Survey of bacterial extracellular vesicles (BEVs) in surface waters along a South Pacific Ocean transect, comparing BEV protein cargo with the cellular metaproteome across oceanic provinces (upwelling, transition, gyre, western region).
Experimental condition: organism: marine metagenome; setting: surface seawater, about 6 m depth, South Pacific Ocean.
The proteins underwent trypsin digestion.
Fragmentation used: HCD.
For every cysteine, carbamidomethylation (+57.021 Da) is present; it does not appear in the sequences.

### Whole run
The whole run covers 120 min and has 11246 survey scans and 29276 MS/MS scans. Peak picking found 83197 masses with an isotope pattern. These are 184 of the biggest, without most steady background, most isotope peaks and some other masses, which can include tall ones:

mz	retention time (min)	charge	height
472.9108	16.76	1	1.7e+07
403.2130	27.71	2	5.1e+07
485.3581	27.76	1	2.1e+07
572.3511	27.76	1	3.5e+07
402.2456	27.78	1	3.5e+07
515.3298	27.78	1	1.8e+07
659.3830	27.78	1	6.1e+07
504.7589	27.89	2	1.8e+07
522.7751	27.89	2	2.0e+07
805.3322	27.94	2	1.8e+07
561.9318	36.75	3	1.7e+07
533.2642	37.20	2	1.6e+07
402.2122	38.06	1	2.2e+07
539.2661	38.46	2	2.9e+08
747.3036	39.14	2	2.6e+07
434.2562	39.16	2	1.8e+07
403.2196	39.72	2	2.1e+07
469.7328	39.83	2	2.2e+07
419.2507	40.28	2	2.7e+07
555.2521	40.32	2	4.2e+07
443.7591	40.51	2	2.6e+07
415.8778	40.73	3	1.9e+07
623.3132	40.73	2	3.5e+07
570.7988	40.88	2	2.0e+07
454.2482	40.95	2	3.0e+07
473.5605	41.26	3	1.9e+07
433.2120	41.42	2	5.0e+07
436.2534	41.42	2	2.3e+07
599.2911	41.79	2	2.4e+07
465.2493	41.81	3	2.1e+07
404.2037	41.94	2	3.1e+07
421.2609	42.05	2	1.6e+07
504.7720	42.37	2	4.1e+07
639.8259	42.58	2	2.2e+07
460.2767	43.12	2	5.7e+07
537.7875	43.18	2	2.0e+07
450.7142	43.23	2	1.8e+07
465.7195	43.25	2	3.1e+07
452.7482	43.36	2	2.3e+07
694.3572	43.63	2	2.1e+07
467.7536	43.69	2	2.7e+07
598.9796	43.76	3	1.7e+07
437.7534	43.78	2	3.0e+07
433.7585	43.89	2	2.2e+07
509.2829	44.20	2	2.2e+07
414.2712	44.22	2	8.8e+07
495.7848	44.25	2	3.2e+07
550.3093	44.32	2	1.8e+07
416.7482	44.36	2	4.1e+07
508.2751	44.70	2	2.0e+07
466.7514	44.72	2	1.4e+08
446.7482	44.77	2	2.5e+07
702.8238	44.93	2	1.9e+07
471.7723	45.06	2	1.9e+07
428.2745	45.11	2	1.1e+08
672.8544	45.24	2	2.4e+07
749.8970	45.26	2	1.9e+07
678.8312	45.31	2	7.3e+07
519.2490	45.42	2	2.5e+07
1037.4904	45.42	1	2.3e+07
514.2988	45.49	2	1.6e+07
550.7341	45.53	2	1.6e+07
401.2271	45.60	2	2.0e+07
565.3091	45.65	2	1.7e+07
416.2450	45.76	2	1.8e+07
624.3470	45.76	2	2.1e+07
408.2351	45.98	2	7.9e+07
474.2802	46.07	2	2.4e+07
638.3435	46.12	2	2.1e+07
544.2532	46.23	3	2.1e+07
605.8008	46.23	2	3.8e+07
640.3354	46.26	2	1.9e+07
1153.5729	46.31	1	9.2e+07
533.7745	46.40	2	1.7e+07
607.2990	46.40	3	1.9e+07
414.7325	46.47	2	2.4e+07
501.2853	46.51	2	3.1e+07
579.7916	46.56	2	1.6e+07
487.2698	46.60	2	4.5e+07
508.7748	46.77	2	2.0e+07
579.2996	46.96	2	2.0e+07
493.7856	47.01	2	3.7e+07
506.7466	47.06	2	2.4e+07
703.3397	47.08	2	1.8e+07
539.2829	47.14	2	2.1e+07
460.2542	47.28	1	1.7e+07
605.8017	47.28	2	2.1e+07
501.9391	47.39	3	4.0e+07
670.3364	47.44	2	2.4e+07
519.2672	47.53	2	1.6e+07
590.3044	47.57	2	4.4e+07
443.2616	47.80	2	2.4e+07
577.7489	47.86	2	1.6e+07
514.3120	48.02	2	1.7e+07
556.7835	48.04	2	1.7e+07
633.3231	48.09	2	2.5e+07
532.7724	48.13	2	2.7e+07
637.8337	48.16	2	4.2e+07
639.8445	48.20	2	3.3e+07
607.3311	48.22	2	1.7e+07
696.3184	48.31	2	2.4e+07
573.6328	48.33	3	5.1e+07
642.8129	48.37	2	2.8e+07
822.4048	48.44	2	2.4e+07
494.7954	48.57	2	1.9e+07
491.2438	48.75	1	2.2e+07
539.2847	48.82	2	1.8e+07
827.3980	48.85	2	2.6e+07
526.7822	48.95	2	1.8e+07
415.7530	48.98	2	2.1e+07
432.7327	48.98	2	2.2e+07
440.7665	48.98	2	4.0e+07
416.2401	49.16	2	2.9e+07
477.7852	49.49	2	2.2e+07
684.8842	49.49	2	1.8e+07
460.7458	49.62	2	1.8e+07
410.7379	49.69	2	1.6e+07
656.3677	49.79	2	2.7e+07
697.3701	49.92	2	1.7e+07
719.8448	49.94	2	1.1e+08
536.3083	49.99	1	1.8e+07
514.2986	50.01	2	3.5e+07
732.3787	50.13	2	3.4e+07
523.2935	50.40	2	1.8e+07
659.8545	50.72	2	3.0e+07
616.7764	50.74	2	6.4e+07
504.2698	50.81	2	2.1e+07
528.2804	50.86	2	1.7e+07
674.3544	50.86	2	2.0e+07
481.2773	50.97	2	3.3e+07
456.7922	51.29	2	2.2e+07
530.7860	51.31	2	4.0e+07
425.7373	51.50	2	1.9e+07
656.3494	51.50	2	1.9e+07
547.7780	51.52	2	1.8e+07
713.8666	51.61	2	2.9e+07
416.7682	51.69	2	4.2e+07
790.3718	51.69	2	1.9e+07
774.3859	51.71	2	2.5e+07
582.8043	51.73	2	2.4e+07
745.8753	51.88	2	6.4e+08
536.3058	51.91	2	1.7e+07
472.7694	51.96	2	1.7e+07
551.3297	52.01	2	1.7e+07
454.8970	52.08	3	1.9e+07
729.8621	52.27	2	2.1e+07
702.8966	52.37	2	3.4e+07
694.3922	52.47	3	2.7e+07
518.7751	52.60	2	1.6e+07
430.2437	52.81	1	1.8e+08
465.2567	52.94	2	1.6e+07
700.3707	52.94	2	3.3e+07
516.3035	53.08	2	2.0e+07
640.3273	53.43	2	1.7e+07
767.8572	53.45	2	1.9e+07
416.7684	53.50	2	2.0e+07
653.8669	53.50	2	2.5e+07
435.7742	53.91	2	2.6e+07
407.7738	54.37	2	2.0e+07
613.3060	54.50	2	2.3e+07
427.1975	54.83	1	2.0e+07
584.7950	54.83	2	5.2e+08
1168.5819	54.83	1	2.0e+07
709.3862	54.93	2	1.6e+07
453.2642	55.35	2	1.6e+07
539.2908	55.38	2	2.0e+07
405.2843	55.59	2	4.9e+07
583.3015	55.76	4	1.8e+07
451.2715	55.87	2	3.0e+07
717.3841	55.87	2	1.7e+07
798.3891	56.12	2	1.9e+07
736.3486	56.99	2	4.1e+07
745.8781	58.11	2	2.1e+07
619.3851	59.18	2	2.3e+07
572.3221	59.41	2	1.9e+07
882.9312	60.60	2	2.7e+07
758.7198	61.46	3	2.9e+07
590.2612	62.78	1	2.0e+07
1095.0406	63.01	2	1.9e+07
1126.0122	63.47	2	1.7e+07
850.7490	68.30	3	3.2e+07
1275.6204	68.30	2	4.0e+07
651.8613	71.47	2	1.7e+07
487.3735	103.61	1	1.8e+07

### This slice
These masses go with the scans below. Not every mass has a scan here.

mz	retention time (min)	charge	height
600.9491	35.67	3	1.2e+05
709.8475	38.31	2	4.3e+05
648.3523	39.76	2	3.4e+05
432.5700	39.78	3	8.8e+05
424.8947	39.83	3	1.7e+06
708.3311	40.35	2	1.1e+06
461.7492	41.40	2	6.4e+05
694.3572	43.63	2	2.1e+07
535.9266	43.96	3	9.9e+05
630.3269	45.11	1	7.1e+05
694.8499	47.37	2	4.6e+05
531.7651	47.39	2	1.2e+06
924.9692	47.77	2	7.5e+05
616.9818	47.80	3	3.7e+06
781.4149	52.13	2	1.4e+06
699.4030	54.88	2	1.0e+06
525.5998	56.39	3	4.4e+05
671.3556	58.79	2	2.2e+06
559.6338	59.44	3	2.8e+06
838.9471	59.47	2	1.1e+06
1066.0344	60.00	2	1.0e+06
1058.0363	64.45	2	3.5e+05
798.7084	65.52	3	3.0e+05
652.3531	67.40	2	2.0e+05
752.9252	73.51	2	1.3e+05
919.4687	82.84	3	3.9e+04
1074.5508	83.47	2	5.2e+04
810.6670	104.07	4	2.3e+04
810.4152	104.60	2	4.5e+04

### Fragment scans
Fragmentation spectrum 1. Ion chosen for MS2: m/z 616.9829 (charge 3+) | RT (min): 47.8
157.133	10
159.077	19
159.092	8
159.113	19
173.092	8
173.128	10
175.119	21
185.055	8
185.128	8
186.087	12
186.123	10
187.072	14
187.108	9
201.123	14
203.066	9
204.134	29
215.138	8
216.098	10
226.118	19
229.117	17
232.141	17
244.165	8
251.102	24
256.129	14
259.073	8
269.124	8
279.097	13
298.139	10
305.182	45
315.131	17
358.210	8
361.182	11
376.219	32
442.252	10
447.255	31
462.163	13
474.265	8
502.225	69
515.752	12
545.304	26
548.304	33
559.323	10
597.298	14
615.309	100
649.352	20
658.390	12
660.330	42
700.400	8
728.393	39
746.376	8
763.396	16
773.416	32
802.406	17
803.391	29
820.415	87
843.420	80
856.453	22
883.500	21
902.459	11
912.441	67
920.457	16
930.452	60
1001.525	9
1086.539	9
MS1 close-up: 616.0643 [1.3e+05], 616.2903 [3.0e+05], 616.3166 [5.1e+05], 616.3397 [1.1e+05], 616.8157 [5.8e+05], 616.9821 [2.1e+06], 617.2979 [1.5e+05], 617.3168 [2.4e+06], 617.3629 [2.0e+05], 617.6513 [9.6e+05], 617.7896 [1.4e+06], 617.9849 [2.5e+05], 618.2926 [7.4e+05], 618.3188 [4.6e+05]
Possible identities:
1. ERTDILDSVGNTTAATGK (near certain, 99%)
Interpreted peaks: 204.134 (y2), 305.182 (y3), 376.219 (y4), 447.255 (y5), 548.304 (y6), 649.352 (y7), 763.396 (y8), 820.415 (y9), 502.225 (b4), 615.309 (b5), 728.393 (b6), 843.420 (b7), 930.452 (b8), 1086.539 (b10), 186.123 (y2-H2O), 187.108 (y2-NH3), 358.210 (y4-H2O), 802.406 (y9-H2O), 803.391 (y9-NH3), 902.459 (y10-NH3), 269.124 (b2-NH3), 597.298 (b5-H2O), 912.441 (b8-H2O), 700.400 (a6), 159.077 (int. TG), 173.092 (int. TA), 185.055 (int. DS-H2O), 201.123 (int. DI-CO), 203.066 (int. DS), 216.098 (int. NT), 229.117 (int. DI)

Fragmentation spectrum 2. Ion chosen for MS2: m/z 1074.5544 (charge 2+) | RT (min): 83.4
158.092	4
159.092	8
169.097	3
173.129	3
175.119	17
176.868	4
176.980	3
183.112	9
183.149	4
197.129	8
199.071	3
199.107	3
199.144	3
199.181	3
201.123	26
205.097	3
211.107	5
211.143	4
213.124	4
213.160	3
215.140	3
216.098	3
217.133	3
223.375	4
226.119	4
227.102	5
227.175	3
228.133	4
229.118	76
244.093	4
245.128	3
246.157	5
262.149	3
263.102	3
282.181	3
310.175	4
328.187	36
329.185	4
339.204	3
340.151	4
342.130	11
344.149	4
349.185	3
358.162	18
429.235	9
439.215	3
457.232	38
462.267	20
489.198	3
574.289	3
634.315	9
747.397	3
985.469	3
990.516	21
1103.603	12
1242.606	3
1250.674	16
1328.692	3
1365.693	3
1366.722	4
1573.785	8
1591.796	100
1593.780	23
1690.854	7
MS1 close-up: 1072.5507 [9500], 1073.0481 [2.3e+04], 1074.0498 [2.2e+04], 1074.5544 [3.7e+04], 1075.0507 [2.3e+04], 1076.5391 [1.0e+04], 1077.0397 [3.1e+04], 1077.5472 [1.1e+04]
Possible identities:
1. VEVEVPEDFLGSVIGDLSSR isolated at M+1 (near certain, 99%)
Interpreted peaks: 175.119 (y1), 262.149 (y2), 349.185 (y3), 462.267 (y4), 634.315 (y6), 747.397 (y7), 990.516 (y10), 1103.603 (y11), 1250.674 (y12), 1365.693 (y13), 1591.796 (y15), 1690.854 (y16), 229.118 (b2), 328.187 (b3), 457.232 (b4), 158.092 (y1-NH3), 1573.785 (y15-H2O), 211.107 (b2-H2O), 310.175 (b3-H2O), 439.215 (b4-H2O), 201.123 (a2), 429.235 (a4), 197.129 (int. VP), 199.107 (int. PE-CO), 213.160 (int. VI), 227.102 (int. PE), 263.102 (int. DF), 340.151 (int. EVE-H2O), 342.130 (int. PED), 358.162 (int. EVE), 489.198 (int. PEDF)

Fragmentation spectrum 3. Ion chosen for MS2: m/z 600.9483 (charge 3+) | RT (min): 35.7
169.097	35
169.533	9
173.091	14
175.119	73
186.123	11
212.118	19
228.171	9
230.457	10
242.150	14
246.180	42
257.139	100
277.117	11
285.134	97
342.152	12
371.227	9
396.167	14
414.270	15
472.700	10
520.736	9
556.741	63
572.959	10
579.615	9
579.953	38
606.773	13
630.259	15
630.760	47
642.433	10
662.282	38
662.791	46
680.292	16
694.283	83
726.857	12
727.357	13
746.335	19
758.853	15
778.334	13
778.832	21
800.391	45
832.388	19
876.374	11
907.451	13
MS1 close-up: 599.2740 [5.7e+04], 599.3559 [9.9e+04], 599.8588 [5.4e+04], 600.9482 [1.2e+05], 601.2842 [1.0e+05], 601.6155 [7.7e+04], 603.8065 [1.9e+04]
Possible identities:
1. HFEDSGDRPAM[Oxidation]QPAVK (very likely, 90%)
Interpreted peaks: 246.180 (y2), 414.270 (y4), 758.853 (y14^2), 832.388 (y15^2), 285.134 (b2), 472.700 (b8^2), 556.741 (b10^2), 630.259 (b11^2), 694.283 (b12^2), 778.334 (b14^2), 228.171 (y2-H2O), 726.857 (y14-CH4SO^2), 800.391 (y15-CH4SO^2), 396.167 (b3-H2O), 257.139 (a2), 579.615 (parent-CH4SO^3), 169.097 (int. PA), 277.117 (int. FE), 727.357 (y14-CH4SO^2 iso1), 778.832 (b14^2 iso1)

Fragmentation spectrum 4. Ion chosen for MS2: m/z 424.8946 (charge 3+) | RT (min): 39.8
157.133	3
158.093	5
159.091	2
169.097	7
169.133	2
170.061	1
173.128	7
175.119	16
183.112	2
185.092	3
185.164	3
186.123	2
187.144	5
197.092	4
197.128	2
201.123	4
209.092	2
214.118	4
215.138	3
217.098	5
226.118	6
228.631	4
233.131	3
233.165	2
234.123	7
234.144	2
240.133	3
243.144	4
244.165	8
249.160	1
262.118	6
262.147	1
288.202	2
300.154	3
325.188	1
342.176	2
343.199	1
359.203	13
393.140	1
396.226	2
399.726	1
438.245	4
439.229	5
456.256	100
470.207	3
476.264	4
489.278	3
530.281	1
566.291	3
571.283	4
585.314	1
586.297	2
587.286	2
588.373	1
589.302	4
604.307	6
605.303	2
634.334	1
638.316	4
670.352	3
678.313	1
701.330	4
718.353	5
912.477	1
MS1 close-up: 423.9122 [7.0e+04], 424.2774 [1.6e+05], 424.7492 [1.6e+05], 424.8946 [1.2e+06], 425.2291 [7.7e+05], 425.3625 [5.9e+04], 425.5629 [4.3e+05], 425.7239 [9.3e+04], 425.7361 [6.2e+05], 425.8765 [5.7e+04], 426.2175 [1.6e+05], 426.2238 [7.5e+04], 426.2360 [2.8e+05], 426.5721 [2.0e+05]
Possible identities:
1. VNFNKVDPPSR (near certain, 99%)
Interpreted peaks: 175.119 (y1), 359.203 (y3), 456.256 (y4), 228.631 (y4^2), 571.283 (y5), 670.352 (y6), 399.726 (y7^2), 530.281 (y9^2), 214.118 (b2), 158.093 (y1-NH3), 342.176 (y3-NH3), 438.245 (y4-H2O), 439.229 (y4-NH3), 197.092 (b2-NH3), 585.314 (b5-H2O), 586.297 (b5-NH3), 186.123 (a2), 185.092 (int. PS), 234.123 (int. NF-CO), 243.144 (int. NK), 262.118 (int. NF), 343.199 (int. KVD), 489.278 (int. FNKV)

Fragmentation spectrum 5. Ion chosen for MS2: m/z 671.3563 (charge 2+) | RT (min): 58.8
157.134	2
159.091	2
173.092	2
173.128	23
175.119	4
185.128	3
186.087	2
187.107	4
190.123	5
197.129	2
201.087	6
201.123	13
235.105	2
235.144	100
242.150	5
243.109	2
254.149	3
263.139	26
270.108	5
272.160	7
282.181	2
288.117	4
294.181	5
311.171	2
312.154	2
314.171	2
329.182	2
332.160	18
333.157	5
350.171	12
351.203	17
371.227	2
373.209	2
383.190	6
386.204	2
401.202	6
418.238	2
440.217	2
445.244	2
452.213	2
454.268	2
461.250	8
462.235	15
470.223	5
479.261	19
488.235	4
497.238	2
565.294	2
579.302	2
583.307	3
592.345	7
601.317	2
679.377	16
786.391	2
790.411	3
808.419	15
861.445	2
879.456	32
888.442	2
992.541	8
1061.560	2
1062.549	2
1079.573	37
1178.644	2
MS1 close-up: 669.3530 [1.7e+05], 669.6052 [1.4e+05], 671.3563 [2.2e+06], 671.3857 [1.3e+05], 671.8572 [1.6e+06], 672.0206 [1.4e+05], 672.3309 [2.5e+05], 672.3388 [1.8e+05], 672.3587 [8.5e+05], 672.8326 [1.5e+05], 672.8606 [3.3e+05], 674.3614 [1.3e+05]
Possible identities:
1. YVSLAESIQGFK (near certain, 99%)
Interpreted peaks: 294.181 (y2), 351.203 (y3), 479.261 (y4), 592.345 (y5), 679.377 (y6), 808.419 (y7), 879.456 (y8), 992.541 (y9), 1079.573 (y10), 1178.644 (y11), 263.139 (b2), 350.171 (b3), 461.250 (y4-H2O), 462.235 (y4-NH3), 790.411 (y7-H2O), 861.445 (y8-H2O), 1061.560 (y10-H2O), 1062.549 (y10-NH3), 332.160 (b3-H2O), 445.244 (b4-H2O), 235.144 (a2), 157.134 (int. LA-CO), 173.092 (int. AE-CO), 173.128 (int. SL-CO), 185.128 (int. LA), 186.087 (int. QG), 187.107 (int. VS), 201.087 (int. AE), 201.123 (int. SL), 242.150 (int. IQ), 254.149 (int. SLA-H2O), 270.108 (int. AES-H2O), 272.160 (int. SLA), 288.117 (int. AES), 311.171 (int. SIQ-H2O), 314.171 (int. LAE), 329.182 (int. SIQ), 333.157 (int. QGF), 371.227 (int. VSLA), 386.204 (int. SIQG), 401.202 (int. SLAE)

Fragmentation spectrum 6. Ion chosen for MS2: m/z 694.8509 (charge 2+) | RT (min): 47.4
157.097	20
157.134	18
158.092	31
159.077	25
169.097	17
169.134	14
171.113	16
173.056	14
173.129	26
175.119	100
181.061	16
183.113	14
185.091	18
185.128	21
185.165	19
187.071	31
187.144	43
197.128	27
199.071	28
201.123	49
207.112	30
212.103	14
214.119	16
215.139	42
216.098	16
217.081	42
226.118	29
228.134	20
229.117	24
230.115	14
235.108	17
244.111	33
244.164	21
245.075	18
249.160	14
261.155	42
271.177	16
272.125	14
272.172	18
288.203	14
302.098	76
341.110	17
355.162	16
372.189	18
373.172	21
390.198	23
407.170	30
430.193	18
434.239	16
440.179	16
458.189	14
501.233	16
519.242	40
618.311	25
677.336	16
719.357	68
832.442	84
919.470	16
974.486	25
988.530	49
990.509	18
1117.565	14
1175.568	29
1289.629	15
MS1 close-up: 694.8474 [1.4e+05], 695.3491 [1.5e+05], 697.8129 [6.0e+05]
Possible identities:
1. VGN[Deamidated]EGVITVEENK (near certain, 99%)
Interpreted peaks: 261.155 (y2), 390.198 (y3), 519.242 (y4), 618.311 (y5), 719.357 (y6), 832.442 (y7), 988.530 (y9), 1117.565 (y10), 1289.629 (y12), 157.097 (b2), 272.125 (b3), 458.189 (b5), 372.189 (y3-H2O), 373.172 (y3-NH3), 501.233 (y4-H2O), 440.179 (b5-H2O), 430.193 (a5), 302.098 (int. GN[Deamidated]E)

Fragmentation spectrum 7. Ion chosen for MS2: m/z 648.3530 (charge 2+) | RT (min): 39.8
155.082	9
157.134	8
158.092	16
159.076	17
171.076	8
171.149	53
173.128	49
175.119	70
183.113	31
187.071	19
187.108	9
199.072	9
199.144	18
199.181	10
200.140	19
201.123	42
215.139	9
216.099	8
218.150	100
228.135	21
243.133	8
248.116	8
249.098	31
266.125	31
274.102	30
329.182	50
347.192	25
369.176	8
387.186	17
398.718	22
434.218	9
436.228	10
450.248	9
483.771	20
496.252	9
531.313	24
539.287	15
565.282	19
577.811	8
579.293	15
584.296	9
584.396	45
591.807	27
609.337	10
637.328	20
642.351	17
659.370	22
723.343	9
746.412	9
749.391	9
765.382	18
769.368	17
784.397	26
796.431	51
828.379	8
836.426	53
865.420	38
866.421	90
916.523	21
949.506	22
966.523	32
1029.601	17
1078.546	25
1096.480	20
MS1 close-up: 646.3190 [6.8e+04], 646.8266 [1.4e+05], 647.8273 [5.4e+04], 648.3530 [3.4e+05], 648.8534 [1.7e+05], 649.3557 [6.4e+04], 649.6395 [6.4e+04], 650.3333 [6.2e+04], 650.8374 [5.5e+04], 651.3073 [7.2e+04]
Possible identities:
1. LSEGLHQALEAK (near certain, 99%)
Interpreted peaks: 218.150 (y2), 347.192 (y3), 531.313 (y5), 659.370 (y6), 796.431 (y7), 398.718 (y7^2), 966.523 (y9), 483.771 (y9^2), 591.807 (y11^2), 201.123 (b2), 387.186 (b4), 637.328 (b6), 765.382 (b7), 836.426 (b8), 949.506 (b9), 1078.546 (b10), 200.140 (y2-H2O), 329.182 (y3-H2O), 642.351 (y6-NH3), 539.287 (y10-H2O^2), 183.113 (b2-H2O), 369.176 (b4-H2O), 173.128 (a2), 609.337 (a6), 159.076 (int. EG-CO), 187.071 (int. EG), 215.139 (int. LE-CO), 243.133 (int. LE), 266.125 (int. HQ), 274.102 (int. SEG), 436.228 (int. GLHQ), 450.248 (int. LHQA)

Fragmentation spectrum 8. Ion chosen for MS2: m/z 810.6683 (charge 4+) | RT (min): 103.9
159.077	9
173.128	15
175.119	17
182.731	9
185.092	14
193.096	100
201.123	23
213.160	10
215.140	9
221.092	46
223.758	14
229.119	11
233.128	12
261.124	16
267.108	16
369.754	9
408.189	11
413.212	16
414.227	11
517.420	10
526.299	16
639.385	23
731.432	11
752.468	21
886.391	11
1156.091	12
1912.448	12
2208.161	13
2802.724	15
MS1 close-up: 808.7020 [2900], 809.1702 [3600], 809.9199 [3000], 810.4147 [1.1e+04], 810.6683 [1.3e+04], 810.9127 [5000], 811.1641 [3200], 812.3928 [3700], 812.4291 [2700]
Possible identities:
1. GYLSPYFVTNPDKMTTELEDAIILLHEK isolated at M+2 (toss-up, 60%)
Interpreted peaks: 413.212 (y3), 526.299 (y4), 639.385 (y5), 752.468 (y6), 1156.091 (y20^2), 221.092 (b2), 193.096 (a2), 173.128 (int. LS-CO), 185.092 (int. SP), 201.123 (int. LS), 233.128 (int. PY-CO), 261.124 (int. PY), 267.108 (int. HE), 408.189 (int. PYF)

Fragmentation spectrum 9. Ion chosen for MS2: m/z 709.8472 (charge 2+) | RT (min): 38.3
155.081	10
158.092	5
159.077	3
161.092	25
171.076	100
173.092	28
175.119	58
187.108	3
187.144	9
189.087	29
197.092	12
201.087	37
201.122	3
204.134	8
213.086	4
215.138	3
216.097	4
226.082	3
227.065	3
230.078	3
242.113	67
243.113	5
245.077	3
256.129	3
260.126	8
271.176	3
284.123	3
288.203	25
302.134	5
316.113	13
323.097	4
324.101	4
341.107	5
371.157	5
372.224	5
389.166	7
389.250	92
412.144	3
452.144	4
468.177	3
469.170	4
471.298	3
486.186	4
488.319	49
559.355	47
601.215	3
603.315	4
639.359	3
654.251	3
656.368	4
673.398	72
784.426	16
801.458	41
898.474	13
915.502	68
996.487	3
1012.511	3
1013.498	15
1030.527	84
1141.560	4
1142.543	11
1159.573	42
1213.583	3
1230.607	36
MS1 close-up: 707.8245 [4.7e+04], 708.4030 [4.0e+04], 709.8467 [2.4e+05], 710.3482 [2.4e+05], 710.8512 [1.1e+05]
Possible identities:
1. STAEDNQNAVTIR (near certain, 99%)
Interpreted peaks: 175.119 (y1), 288.203 (y2), 389.250 (y3), 488.319 (y4), 559.355 (y5), 673.398 (y6), 801.458 (y7), 915.502 (y8), 1030.527 (y9), 1159.573 (y10), 1230.607 (y11), 189.087 (b2), 260.126 (b3), 389.166 (b4), 158.092 (y1-NH3), 271.176 (y2-NH3), 372.224 (y3-NH3), 656.368 (y6-NH3), 784.426 (y7-NH3), 898.474 (y8-NH3), 1012.511 (y9-H2O), 1013.498 (y9-NH3), 1141.560 (y10-H2O), 1142.543 (y10-NH3), 1213.583 (y11-NH3), 171.076 (b2-H2O), 242.113 (b3-H2O), 371.157 (b4-H2O), 486.186 (b5-H2O), 601.215 (b6-NH3), 161.092 (a2), 155.081 (int. TA-H2O), 173.092 (int. TA), 187.144 (int. TI-CO), 201.087 (int. AE), 201.122 (int. VT), 215.138 (int. TI), 227.065 (int. ED-H2O), 230.078 (int. DN), 245.077 (int. ED), 284.123 (int. TAE-H2O), 302.134 (int. TAE), 316.113 (int. AED)

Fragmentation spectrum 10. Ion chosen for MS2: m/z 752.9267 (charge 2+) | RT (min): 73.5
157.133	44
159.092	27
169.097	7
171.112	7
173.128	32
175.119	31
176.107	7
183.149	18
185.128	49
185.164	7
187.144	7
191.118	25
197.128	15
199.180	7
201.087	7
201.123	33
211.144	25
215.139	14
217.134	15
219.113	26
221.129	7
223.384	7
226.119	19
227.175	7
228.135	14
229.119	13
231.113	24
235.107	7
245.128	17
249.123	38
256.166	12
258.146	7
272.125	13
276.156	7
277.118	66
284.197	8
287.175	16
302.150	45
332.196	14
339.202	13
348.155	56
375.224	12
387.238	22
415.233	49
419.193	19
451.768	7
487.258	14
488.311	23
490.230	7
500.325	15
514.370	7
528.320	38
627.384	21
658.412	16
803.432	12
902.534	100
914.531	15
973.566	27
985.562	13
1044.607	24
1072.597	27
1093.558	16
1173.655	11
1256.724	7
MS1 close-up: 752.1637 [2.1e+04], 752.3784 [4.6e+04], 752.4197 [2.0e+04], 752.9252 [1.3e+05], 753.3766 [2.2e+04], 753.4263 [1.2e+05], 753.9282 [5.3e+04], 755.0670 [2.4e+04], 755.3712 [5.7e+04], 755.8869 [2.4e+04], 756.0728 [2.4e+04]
Possible identities:
1. LAFEAAPFGLLVEK (near certain, 99%)
Interpreted peaks: 276.156 (y2), 375.224 (y3), 488.311 (y4), 658.412 (y6), 902.534 (y8), 451.768 (y8^2), 973.566 (y9), 1044.607 (y10), 1173.655 (y11), 185.128 (b2), 332.196 (b3), 258.146 (y2-H2O), 157.133 (a2), 272.125 (int. EAA), 284.197 (int. GLL), 302.150 (int. PFG), 348.155 (int. AFE), 415.233 (int. PFGL), 419.193 (int. AFEA), 528.320 (int. PFGLL), 627.384 (int. PFGLLV)

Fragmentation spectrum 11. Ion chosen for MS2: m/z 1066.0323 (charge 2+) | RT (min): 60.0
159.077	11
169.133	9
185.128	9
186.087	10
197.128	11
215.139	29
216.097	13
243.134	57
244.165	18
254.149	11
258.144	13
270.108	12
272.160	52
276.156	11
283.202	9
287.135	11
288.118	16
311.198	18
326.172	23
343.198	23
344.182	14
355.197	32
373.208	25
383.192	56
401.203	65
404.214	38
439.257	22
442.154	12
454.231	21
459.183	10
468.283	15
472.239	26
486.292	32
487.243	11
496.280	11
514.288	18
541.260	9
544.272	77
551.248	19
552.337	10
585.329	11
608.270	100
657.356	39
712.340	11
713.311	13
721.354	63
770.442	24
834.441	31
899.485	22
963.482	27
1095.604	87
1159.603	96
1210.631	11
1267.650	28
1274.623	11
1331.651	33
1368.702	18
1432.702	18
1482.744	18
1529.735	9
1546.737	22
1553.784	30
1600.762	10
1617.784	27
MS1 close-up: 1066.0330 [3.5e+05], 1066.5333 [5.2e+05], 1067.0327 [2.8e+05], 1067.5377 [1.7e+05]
Possible identities:
1. IETGIANTGDPVEIIGM[Oxidation]GAEK (near certain, 99%)
Interpreted peaks: 276.156 (y2), 404.214 (y4), 551.248 (y5), 608.270 (y6), 721.354 (y7), 834.441 (y8), 963.482 (y9), 1159.603 (y11), 1274.623 (y12), 1331.651 (y13), 1432.702 (y14), 1546.737 (y15), 1617.784 (y16), 243.134 (b2), 344.182 (b3), 401.203 (b4), 514.288 (b5), 585.329 (b6), 258.144 (y2-H2O), 544.272 (y6-CH4SO), 657.356 (y7-CH4SO), 770.442 (y8-CH4SO), 899.485 (y9-CH4SO), 1095.604 (y11-CH4SO), 1210.631 (y12-CH4SO), 1267.650 (y13-CH4SO), 1368.702 (y14-CH4SO), 1482.744 (y15-CH4SO), 1553.784 (y16-CH4SO), 1600.762 (y16-NH3), 326.172 (b3-H2O), 383.192 (b4-H2O), 496.280 (b5-H2O), 215.139 (a2), 373.208 (a4), 486.292 (a5), 159.077 (int. TG), 169.133 (int. PV-CO), 185.128 (int. IA), 186.087 (int. AN), 197.128 (int. PV), 216.097 (int. NT), 254.149 (int. TGI-H2O), 270.108 (int. GDP), 272.160 (int. TGI), 287.135 (int. ANT), 288.118 (int. ETG), 343.198 (int. TGIA), 439.257 (int. PVEI), 552.337 (int. PVEII)

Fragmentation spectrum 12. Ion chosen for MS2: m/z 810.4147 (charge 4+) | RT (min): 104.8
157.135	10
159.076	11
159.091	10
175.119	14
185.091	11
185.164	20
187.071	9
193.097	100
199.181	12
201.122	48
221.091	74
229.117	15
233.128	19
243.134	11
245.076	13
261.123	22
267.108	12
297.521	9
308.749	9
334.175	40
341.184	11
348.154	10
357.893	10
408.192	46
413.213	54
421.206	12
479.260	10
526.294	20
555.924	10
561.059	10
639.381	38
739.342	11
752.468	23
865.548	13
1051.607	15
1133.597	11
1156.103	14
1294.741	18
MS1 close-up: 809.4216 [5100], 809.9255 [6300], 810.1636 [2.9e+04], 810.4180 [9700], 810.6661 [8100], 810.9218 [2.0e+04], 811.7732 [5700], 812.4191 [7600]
Possible identities:
1. GYLSPYFVTNPDKMTTELEDAIILLHEK isolated at M+1 (very likely, 85%)
Interpreted peaks: 413.213 (y3), 526.294 (y4), 639.381 (y5), 752.468 (y6), 865.548 (y7), 1051.607 (y9), 1156.103 (y20^2), 221.091 (b2), 334.175 (b3), 421.206 (b4), 193.097 (a2), 159.076 (int. DA-CO), 185.091 (int. SP), 187.071 (int. DA), 201.122 (int. LS), 233.128 (int. PY-CO), 243.134 (int. EL), 245.076 (int. ED), 261.123 (int. PY), 267.108 (int. HE), 341.184 (int. PDK), 348.154 (int. SPY), 408.192 (int. PYF)

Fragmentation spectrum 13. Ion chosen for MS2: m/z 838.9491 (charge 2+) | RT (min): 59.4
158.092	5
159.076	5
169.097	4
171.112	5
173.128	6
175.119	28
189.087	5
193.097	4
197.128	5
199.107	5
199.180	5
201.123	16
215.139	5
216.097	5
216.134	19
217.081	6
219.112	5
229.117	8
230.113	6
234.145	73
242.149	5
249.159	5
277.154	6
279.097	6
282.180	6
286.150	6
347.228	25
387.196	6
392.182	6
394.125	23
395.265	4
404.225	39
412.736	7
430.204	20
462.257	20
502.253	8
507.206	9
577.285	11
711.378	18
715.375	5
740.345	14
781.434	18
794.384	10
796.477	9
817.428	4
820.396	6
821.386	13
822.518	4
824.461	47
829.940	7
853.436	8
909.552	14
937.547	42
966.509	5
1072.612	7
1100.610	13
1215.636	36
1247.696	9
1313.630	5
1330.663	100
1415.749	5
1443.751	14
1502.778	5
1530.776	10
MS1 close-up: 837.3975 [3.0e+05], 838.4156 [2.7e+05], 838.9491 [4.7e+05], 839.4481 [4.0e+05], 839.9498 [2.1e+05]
Possible identities:
1. DTGRPALIIYDDLSK (near certain, 99%)
Interpreted peaks: 234.145 (y2), 347.228 (y3), 462.257 (y4), 577.285 (y5), 740.345 (y6), 853.436 (y7), 966.509 (y8), 1247.696 (y11), 781.434 (y14^2), 217.081 (b2), 430.204 (b4), 711.378 (b7), 824.461 (b8), 412.736 (b8^2), 937.547 (b9), 1100.610 (b10), 1215.636 (b11), 1330.663 (b12), 1443.751 (b13), 1530.776 (b14), 216.134 (y2-H2O), 404.225 (b8-NH3^2), 1313.630 (b12-NH3), 189.087 (a2), 909.552 (a9), 1072.612 (a10), 1415.749 (a13), 1502.778 (a14), 829.940 (parent-H2O^2), 159.076 (int. TG), 169.097 (int. PA), 173.128 (int. LS-CO), 201.123 (int. LS), 229.117 (int. DL), 249.159 (int. IY-CO), 277.154 (int. IY), 279.097 (int. YD), 282.180 (int. PAL), 392.182 (int. IYD), 394.125 (int. YDD), 395.265 (int. PALI), 507.206 (int. IYDD)

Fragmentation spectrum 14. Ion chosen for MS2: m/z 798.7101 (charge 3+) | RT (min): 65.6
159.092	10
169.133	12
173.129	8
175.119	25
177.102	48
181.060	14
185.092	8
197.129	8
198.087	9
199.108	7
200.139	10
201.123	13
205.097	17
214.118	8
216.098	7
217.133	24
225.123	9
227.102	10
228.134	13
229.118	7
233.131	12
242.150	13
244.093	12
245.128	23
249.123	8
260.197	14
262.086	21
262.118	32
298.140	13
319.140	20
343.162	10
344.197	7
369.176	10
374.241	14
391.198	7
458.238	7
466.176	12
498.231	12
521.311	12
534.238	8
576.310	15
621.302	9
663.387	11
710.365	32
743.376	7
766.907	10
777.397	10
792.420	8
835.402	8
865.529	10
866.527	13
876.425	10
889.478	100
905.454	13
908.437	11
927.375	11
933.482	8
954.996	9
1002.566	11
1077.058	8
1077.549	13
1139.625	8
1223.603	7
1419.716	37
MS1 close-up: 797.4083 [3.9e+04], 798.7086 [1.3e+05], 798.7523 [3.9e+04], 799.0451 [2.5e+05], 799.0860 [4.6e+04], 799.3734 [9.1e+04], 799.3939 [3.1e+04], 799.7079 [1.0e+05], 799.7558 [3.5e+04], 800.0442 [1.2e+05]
Possible identities:
1. GFNM[Oxidation]IM[Oxidation]DGELDHIPEAAFNLK (near certain, 99%)
Interpreted peaks: 260.197 (y2), 374.241 (y3), 521.311 (y4), 663.387 (y6), 792.420 (y7), 889.478 (y8), 1002.566 (y9), 1139.625 (y10), 777.397 (y14^2), 908.437 (y16^2), 205.097 (b2), 319.140 (b3), 466.176 (b4), 177.102 (a2), 298.140 (int. PEA), 369.176 (int. PEAA)

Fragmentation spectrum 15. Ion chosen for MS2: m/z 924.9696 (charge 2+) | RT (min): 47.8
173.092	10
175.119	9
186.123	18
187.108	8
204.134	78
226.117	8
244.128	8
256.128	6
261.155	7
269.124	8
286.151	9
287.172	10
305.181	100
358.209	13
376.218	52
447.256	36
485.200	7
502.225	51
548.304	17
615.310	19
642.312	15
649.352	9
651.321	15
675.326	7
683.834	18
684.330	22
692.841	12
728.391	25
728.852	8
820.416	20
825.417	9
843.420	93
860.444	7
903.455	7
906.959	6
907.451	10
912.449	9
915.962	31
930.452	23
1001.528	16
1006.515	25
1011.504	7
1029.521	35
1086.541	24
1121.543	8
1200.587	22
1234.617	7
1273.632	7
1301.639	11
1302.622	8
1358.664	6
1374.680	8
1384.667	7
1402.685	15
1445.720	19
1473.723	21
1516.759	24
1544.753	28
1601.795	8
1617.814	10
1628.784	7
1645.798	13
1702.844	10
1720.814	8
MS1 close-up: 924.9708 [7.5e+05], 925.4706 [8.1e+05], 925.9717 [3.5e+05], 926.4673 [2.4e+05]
The same neutral mass as scan 1, at another charge and at about the same time. Recurring here: scan 1's b10, y2, y3, y4, y5, y6, y7 and y9.
Possible identities:
1. ERTDILDSVGNTTAATGK (near certain, 99%)
Interpreted peaks: 204.134 (y2), 305.181 (y3), 376.218 (y4), 447.256 (y5), 548.304 (y6), 649.352 (y7), 820.416 (y9), 1006.515 (y11), 1121.543 (y12), 1234.617 (y13), 860.444 (y17^2), 286.151 (b2), 502.225 (b4), 615.310 (b5), 728.391 (b6), 843.420 (b7), 930.452 (b8), 1029.521 (b9), 1086.541 (b10), 1200.587 (b11), 1301.639 (b12), 651.321 (b12^2), 1402.685 (b13), 1473.723 (b14), 1544.753 (b15), 1645.798 (b16), 186.123 (y2-H2O), 187.108 (y2-NH3), 287.172 (y3-H2O), 358.209 (y4-H2O), 1445.720 (y15-NH3), 269.124 (b2-NH3), 485.200 (b4-NH3), 825.417 (b7-H2O), 912.449 (b8-H2O), 1011.504 (b9-H2O), 642.312 (b12-H2O^2), 1384.667 (b13-H2O), 692.841 (b13-H2O^2), 728.852 (b14-NH3^2), 1628.784 (b16-NH3), 1001.528 (a9), 1273.632 (a12), 1374.680 (a13), 1516.759 (a15), 1617.814 (a16), 915.962 (parent-H2O^2), 173.092 (int. TA), 226.117 (int. SVG-H2O), 244.128 (int. SVG)

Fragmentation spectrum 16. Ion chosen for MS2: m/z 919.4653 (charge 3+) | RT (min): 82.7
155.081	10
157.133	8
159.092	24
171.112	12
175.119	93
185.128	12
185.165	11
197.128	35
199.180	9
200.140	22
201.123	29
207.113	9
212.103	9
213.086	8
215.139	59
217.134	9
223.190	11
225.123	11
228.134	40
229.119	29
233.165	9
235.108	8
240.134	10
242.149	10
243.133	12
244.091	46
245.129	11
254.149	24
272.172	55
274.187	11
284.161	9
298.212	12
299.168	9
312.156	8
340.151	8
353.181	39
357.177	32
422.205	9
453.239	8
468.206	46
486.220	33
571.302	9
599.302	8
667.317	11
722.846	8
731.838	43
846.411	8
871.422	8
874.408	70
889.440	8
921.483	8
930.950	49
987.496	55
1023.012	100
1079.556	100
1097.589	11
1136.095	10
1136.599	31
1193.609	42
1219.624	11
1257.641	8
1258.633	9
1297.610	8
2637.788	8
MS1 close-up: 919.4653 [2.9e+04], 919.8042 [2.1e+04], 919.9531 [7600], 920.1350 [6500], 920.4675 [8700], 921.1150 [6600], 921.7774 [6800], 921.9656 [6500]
Possible identities:
1. ELQDIIAILGLDELSEDDRQTVDR (very likely, 90%)
Interpreted peaks: 175.119 (y1), 889.440 (y7), 667.317 (y11^2), 731.838 (y12^2), 874.408 (y15^2), 930.950 (y16^2), 987.496 (y17^2), 1023.012 (y18^2), 1079.556 (y19^2), 1136.095 (y20^2), 1193.609 (y21^2), 1257.641 (y22^2), 243.133 (b2), 486.220 (b4), 599.302 (b5), 722.846 (y12-H2O^2), 225.123 (b2-H2O), 353.181 (b3-H2O), 468.206 (b4-H2O), 215.139 (a2), 157.133 (int. IA-CO), 171.112 (int. LG), 185.128 (int. IA), 201.123 (int. LS), 229.119 (int. DI), 242.149 (int. LQ), 244.091 (int. QD), 298.212 (int. IIA), 357.177 (int. LQD)

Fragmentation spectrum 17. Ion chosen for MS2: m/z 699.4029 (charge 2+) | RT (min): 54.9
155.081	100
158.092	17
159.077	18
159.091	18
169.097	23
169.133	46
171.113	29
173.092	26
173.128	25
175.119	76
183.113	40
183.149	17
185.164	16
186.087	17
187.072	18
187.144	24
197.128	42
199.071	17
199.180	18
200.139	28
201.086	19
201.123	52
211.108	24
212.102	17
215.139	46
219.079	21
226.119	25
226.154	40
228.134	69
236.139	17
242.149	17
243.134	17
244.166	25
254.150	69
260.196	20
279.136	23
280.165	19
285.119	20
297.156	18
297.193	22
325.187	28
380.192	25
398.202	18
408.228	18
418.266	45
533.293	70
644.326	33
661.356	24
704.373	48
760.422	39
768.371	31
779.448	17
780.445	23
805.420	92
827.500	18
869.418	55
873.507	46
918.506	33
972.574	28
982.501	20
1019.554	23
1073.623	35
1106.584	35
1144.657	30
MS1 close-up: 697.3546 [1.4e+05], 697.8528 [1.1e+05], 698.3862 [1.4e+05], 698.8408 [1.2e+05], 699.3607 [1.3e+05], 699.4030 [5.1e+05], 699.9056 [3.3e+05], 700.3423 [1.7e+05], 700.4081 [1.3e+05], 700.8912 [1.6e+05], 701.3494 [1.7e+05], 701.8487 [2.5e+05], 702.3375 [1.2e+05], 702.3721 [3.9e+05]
Possible identities:
1. GPVATVLVQN[Deamidated]GTLK (near certain, 99%)
Interpreted peaks: 260.196 (y2), 418.266 (y4), 533.293 (y5), 661.356 (y6), 760.422 (y7), 873.507 (y8), 972.574 (y9), 1073.623 (y10), 1144.657 (y11), 155.081 (b2), 254.150 (b3), 325.187 (b4), 644.326 (y6-NH3), 236.139 (b3-H2O), 408.228 (b5-H2O), 1019.554 (b11-H2O), 226.154 (a3), 297.193 (a4)

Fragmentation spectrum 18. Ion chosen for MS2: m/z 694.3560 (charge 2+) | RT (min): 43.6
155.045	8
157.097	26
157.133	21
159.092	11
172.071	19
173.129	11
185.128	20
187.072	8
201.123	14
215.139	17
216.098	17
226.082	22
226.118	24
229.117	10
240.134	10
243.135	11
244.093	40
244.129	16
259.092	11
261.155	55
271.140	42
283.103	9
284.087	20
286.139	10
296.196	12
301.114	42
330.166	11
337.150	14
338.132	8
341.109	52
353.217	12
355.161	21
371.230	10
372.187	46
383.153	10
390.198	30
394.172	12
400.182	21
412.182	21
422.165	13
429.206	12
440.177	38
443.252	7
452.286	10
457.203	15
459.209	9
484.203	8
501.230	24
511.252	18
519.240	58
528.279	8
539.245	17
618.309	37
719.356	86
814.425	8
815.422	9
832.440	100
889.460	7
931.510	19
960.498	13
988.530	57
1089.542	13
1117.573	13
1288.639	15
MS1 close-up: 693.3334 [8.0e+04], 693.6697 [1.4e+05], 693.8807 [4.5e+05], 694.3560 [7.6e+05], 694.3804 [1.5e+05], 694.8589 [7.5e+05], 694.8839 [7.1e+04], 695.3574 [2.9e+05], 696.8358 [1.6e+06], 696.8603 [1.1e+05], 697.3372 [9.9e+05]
Compared with scan 6, the neutral mass is about 0.99 Da lighter. Shared peaks include scan 6's y2, y3, y4, y5, y6, y7, y9 and y10. Moved by the same mass: that scan's b3 to 271.140, b5 to 457.203, y12 to 1288.639.
Possible identities:
1. VGNEGVITVEENK (near certain, 99%)
Interpreted peaks: 261.155 (y2), 390.198 (y3), 519.240 (y4), 618.309 (y5), 719.356 (y6), 832.440 (y7), 931.510 (y8), 988.530 (y9), 1117.573 (y10), 1288.639 (y12), 157.097 (b2), 271.140 (b3), 400.182 (b4), 457.203 (b5), 244.129 (y2-NH3), 372.187 (y3-H2O), 501.230 (y4-H2O), 814.425 (y7-H2O), 383.153 (b4-NH3), 440.177 (b5-NH3), 539.245 (b6-NH3), 429.206 (a5), 172.071 (int. GN), 173.129 (int. TV-CO), 187.072 (int. EG), 201.123 (int. TV), 215.139 (int. IT), 216.098 (int. NE-CO), 226.082 (int. NE-H2O), 229.117 (int. VE), 244.093 (int. NE), 259.092 (int. EE), 283.103 (int. GNE-H2O), 286.139 (int. EGV), 301.114 (int. GNE), 330.166 (int. TVE), 371.230 (int. GVIT), 443.252 (int. ITVE), 459.209 (int. TVEE)

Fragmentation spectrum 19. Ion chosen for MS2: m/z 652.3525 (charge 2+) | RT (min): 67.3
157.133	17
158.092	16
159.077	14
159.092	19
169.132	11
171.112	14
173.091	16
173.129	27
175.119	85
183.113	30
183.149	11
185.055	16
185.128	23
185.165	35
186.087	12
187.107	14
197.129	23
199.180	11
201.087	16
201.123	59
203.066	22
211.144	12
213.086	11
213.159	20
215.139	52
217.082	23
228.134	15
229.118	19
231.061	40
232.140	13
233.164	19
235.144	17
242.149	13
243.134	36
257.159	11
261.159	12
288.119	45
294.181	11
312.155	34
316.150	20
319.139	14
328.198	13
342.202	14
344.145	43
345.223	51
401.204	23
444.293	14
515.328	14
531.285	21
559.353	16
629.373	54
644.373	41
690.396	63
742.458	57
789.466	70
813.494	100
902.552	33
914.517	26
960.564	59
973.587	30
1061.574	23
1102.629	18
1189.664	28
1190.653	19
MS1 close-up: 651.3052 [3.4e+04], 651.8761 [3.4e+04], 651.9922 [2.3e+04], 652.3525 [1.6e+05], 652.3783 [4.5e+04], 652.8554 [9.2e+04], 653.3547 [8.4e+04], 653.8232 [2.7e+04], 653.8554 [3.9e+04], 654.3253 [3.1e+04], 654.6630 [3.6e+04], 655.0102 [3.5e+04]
Possible identities:
1. DDLFAINAGIVR (near certain, 99%)
Interpreted peaks: 175.119 (y1), 444.293 (y4), 515.328 (y5), 629.373 (y6), 742.458 (y7), 813.494 (y8), 960.564 (y9), 231.061 (b2), 344.145 (b3), 158.092 (y1-NH3), 257.159 (y2-NH3), 203.066 (a2), 316.150 (a3), 242.149 (int. AGI)

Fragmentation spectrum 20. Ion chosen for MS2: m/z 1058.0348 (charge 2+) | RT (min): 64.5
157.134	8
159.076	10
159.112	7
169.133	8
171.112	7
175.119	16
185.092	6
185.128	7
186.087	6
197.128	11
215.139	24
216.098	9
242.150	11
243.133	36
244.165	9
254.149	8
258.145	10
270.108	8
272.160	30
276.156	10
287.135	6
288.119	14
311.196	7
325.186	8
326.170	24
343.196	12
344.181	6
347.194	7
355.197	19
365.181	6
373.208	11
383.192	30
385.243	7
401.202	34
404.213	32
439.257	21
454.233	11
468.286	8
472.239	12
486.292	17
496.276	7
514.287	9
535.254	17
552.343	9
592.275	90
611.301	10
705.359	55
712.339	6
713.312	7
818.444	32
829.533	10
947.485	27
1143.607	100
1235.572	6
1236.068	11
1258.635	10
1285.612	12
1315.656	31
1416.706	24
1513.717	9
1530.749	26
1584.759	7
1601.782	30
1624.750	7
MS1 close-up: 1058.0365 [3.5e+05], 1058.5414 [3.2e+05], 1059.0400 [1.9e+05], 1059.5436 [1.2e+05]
Against scan 11, the neutral mass is about 16.00 Da lighter. Recurring here: scan 11's b2, b3, b4, b5, y2 and y4. Moved by the same mass: that scan's y5 to 535.254, y6 to 592.275, y7 to 705.359, y8 to 818.444, y9 to 947.485.
Possible identities:
1. IETGIANTGDPVEIIGMGAEK (near certain, 99%)
Interpreted peaks: 276.156 (y2), 347.194 (y3), 404.213 (y4), 535.254 (y5), 592.275 (y6), 705.359 (y7), 818.444 (y8), 947.485 (y9), 1143.607 (y11), 1258.635 (y12), 1315.656 (y13), 1416.706 (y14), 1530.749 (y15), 1601.782 (y16), 243.133 (b2), 344.181 (b3), 401.202 (b4), 514.287 (b5), 258.145 (y2-H2O), 1513.717 (y15-NH3), 1584.759 (y16-NH3), 326.170 (b3-H2O), 383.192 (b4-H2O), 496.276 (b5-H2O), 215.139 (a2), 373.208 (a4), 486.292 (a5), 157.134 (int. IA-CO), 159.076 (int. TG), 169.133 (int. PV-CO), 171.112 (int. GI), 185.128 (int. IA), 186.087 (int. AN), 197.128 (int. PV), 216.098 (int. NT), 242.150 (int. GIA), 254.149 (int. TGI-H2O), 270.108 (int. GDP), 272.160 (int. TGI), 287.135 (int. ANT), 288.119 (int. ETG), 343.196 (int. TGIA), 439.257 (int. PVEI)

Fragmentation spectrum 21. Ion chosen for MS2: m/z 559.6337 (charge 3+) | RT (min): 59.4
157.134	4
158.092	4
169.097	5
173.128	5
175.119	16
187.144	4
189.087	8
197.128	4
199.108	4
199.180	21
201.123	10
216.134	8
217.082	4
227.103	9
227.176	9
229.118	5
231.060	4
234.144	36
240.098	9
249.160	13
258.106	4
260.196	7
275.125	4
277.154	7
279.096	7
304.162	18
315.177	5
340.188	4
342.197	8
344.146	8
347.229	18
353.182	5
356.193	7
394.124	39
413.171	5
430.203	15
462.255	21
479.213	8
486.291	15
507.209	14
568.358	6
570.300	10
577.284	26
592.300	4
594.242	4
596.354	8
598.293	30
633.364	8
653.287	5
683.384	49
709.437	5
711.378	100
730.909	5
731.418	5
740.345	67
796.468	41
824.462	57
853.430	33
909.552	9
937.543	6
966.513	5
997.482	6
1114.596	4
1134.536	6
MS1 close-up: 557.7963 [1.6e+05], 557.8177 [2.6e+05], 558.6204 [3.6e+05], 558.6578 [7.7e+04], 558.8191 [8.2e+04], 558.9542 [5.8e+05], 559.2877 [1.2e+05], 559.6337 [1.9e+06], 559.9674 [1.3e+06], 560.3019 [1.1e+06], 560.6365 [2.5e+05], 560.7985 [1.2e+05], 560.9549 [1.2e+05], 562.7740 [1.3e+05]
Same neutral mass as scan 13, at another charge and at about the same time. The peaks in common include that scan's b9, y2, y3, y4, y5, y6, y7 and y8.
Possible identities:
1. DTGRPALIIYDDLSK (near certain, 99%)
Interpreted peaks: 234.144 (y2), 347.229 (y3), 462.255 (y4), 577.284 (y5), 740.345 (y6), 853.430 (y7), 966.513 (y8), 730.909 (y13^2), 217.082 (b2), 430.203 (b4), 598.293 (b6), 711.378 (b7), 356.193 (b7^2), 824.462 (b8), 937.543 (b9), 216.134 (y2-H2O), 189.087 (a2), 570.300 (a6), 683.384 (a7), 796.468 (a8), 909.552 (a9), 169.097 (int. PA), 173.128 (int. LS-CO), 199.180 (int. LI-CO), 201.123 (int. LS), 227.176 (int. LI), 229.118 (int. DL), 231.060 (int. DD), 249.160 (int. IY-CO), 277.154 (int. IY), 279.096 (int. YD), 315.177 (int. TGR), 344.146 (int. DDL), 394.124 (int. YDD), 507.209 (int. IYDD)

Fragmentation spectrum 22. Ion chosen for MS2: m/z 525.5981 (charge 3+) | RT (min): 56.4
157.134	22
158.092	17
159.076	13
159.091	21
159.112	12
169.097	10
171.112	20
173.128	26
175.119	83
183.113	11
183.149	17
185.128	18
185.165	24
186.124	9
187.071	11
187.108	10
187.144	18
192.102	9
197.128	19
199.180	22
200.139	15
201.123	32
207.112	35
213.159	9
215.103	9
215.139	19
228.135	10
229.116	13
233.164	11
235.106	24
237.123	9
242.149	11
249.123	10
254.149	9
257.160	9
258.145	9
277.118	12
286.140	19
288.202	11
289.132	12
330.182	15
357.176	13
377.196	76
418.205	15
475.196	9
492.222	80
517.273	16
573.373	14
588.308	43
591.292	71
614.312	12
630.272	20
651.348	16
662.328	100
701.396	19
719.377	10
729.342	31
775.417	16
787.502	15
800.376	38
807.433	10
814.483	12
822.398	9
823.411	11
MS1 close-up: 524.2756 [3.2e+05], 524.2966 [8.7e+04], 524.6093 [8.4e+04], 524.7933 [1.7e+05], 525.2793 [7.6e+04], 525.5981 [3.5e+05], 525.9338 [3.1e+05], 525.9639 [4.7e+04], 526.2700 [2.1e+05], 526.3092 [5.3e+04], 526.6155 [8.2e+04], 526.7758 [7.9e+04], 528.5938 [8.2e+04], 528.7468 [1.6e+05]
Possible identities:
1. GLKDEADALAVDAMR (near certain, 99%)
Interpreted peaks: 175.119 (y1), 377.196 (y3), 492.222 (y4), 591.292 (y5), 662.328 (y6), 775.417 (y7), 171.112 (b2), 614.312 (b6), 729.342 (b7), 800.376 (b8), 158.092 (y1-NH3), 289.132 (y2-NH3), 475.196 (y4-NH3), 157.134 (int. AL-CO), 159.076 (int. AD-CO), 185.128 (int. AL), 187.071 (int. AD), 187.108 (int. VD-CO), 215.103 (int. VD), 286.140 (int. AVD), 357.176 (int. AVDA)

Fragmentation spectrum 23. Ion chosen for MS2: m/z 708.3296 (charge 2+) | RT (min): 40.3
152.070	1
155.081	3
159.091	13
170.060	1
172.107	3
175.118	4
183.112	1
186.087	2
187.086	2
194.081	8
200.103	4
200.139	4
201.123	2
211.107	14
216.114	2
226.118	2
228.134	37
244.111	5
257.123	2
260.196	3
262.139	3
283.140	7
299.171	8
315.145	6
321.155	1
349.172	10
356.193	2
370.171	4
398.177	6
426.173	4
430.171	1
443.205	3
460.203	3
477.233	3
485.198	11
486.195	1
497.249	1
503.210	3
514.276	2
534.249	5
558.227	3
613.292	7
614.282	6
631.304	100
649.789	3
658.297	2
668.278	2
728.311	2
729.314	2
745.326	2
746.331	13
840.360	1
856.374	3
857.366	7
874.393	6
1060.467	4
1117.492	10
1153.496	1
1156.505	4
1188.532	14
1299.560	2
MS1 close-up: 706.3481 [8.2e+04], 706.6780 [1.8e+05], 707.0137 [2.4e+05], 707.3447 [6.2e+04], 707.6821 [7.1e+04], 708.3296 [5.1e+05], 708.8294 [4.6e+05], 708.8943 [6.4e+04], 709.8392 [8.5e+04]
Possible identities:
1. VQAGWQDPGQSDK (near certain, 99%)
Interpreted peaks: 262.139 (y2), 349.172 (y3), 477.233 (y4), 534.249 (y5), 631.304 (y6), 746.331 (y7), 874.393 (y8), 1060.467 (y9), 1117.492 (y10), 1188.532 (y11), 228.134 (b2), 299.171 (b3), 356.193 (b4), 460.203 (y4-NH3), 613.292 (y6-H2O), 614.282 (y6-NH3), 856.374 (y8-H2O), 857.366 (y8-NH3), 1299.560 (y12-NH3), 649.789 (y12-H2O^2), 211.107 (b2-NH3), 200.139 (a2), 155.081 (int. PG), 172.107 (int. QA-CO), 186.087 (int. GQ), 200.103 (int. QA), 257.123 (int. QAG), 283.140 (int. PGQ), 315.145 (int. WQ), 370.171 (int. PGQS), 430.171 (int. WQD), 443.205 (int. QAGW), 485.198 (int. PGQSD), 159.091 (immonium W)

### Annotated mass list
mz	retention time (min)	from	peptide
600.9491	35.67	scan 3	HFEDSGDRPAM[Oxidation]QPAVK
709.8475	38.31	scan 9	STAEDNQNAVTIR
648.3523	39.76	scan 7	LSEGLHQALEAK
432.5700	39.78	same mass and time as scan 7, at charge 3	LSEGLHQALEAK
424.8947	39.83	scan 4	VNFNKVDPPSR
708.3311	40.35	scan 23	VQAGWQDPGQSDK
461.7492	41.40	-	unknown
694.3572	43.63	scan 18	VGNEGVITVEENK
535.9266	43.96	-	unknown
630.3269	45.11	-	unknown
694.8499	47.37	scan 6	VGN[Deamidated]EGVITVEENK
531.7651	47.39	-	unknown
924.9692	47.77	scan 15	ERTDILDSVGNTTAATGK
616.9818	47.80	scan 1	ERTDILDSVGNTTAATGK
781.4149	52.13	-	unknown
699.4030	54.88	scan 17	GPVATVLVQN[Deamidated]GTLK
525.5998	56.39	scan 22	GLKDEADALAVDAMR
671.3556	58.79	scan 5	YVSLAESIQGFK
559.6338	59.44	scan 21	DTGRPALIIYDDLSK
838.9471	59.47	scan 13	DTGRPALIIYDDLSK
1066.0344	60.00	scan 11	IETGIANTGDPVEIIGM[Oxidation]GAEK
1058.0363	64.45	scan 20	IETGIANTGDPVEIIGMGAEK
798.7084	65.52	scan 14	GFNM[Oxidation]IM[Oxidation]DGELDHIPEAAFNLK
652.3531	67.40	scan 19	DDLFAINAGIVR
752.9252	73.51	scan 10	LAFEAAPFGLLVEK
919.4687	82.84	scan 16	ELQDIIAILGLDELSEDDRQTVDR
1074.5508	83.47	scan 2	VEVEVPEDFLGSVIGDLSSR isolated at M+1
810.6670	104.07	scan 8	GYLSPYFVTNPDKMTTELEDAIILLHEK isolated at M+2 (uncertain)
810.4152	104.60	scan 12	GYLSPYFVTNPDKMTTELEDAIILLHEK isolated at M+1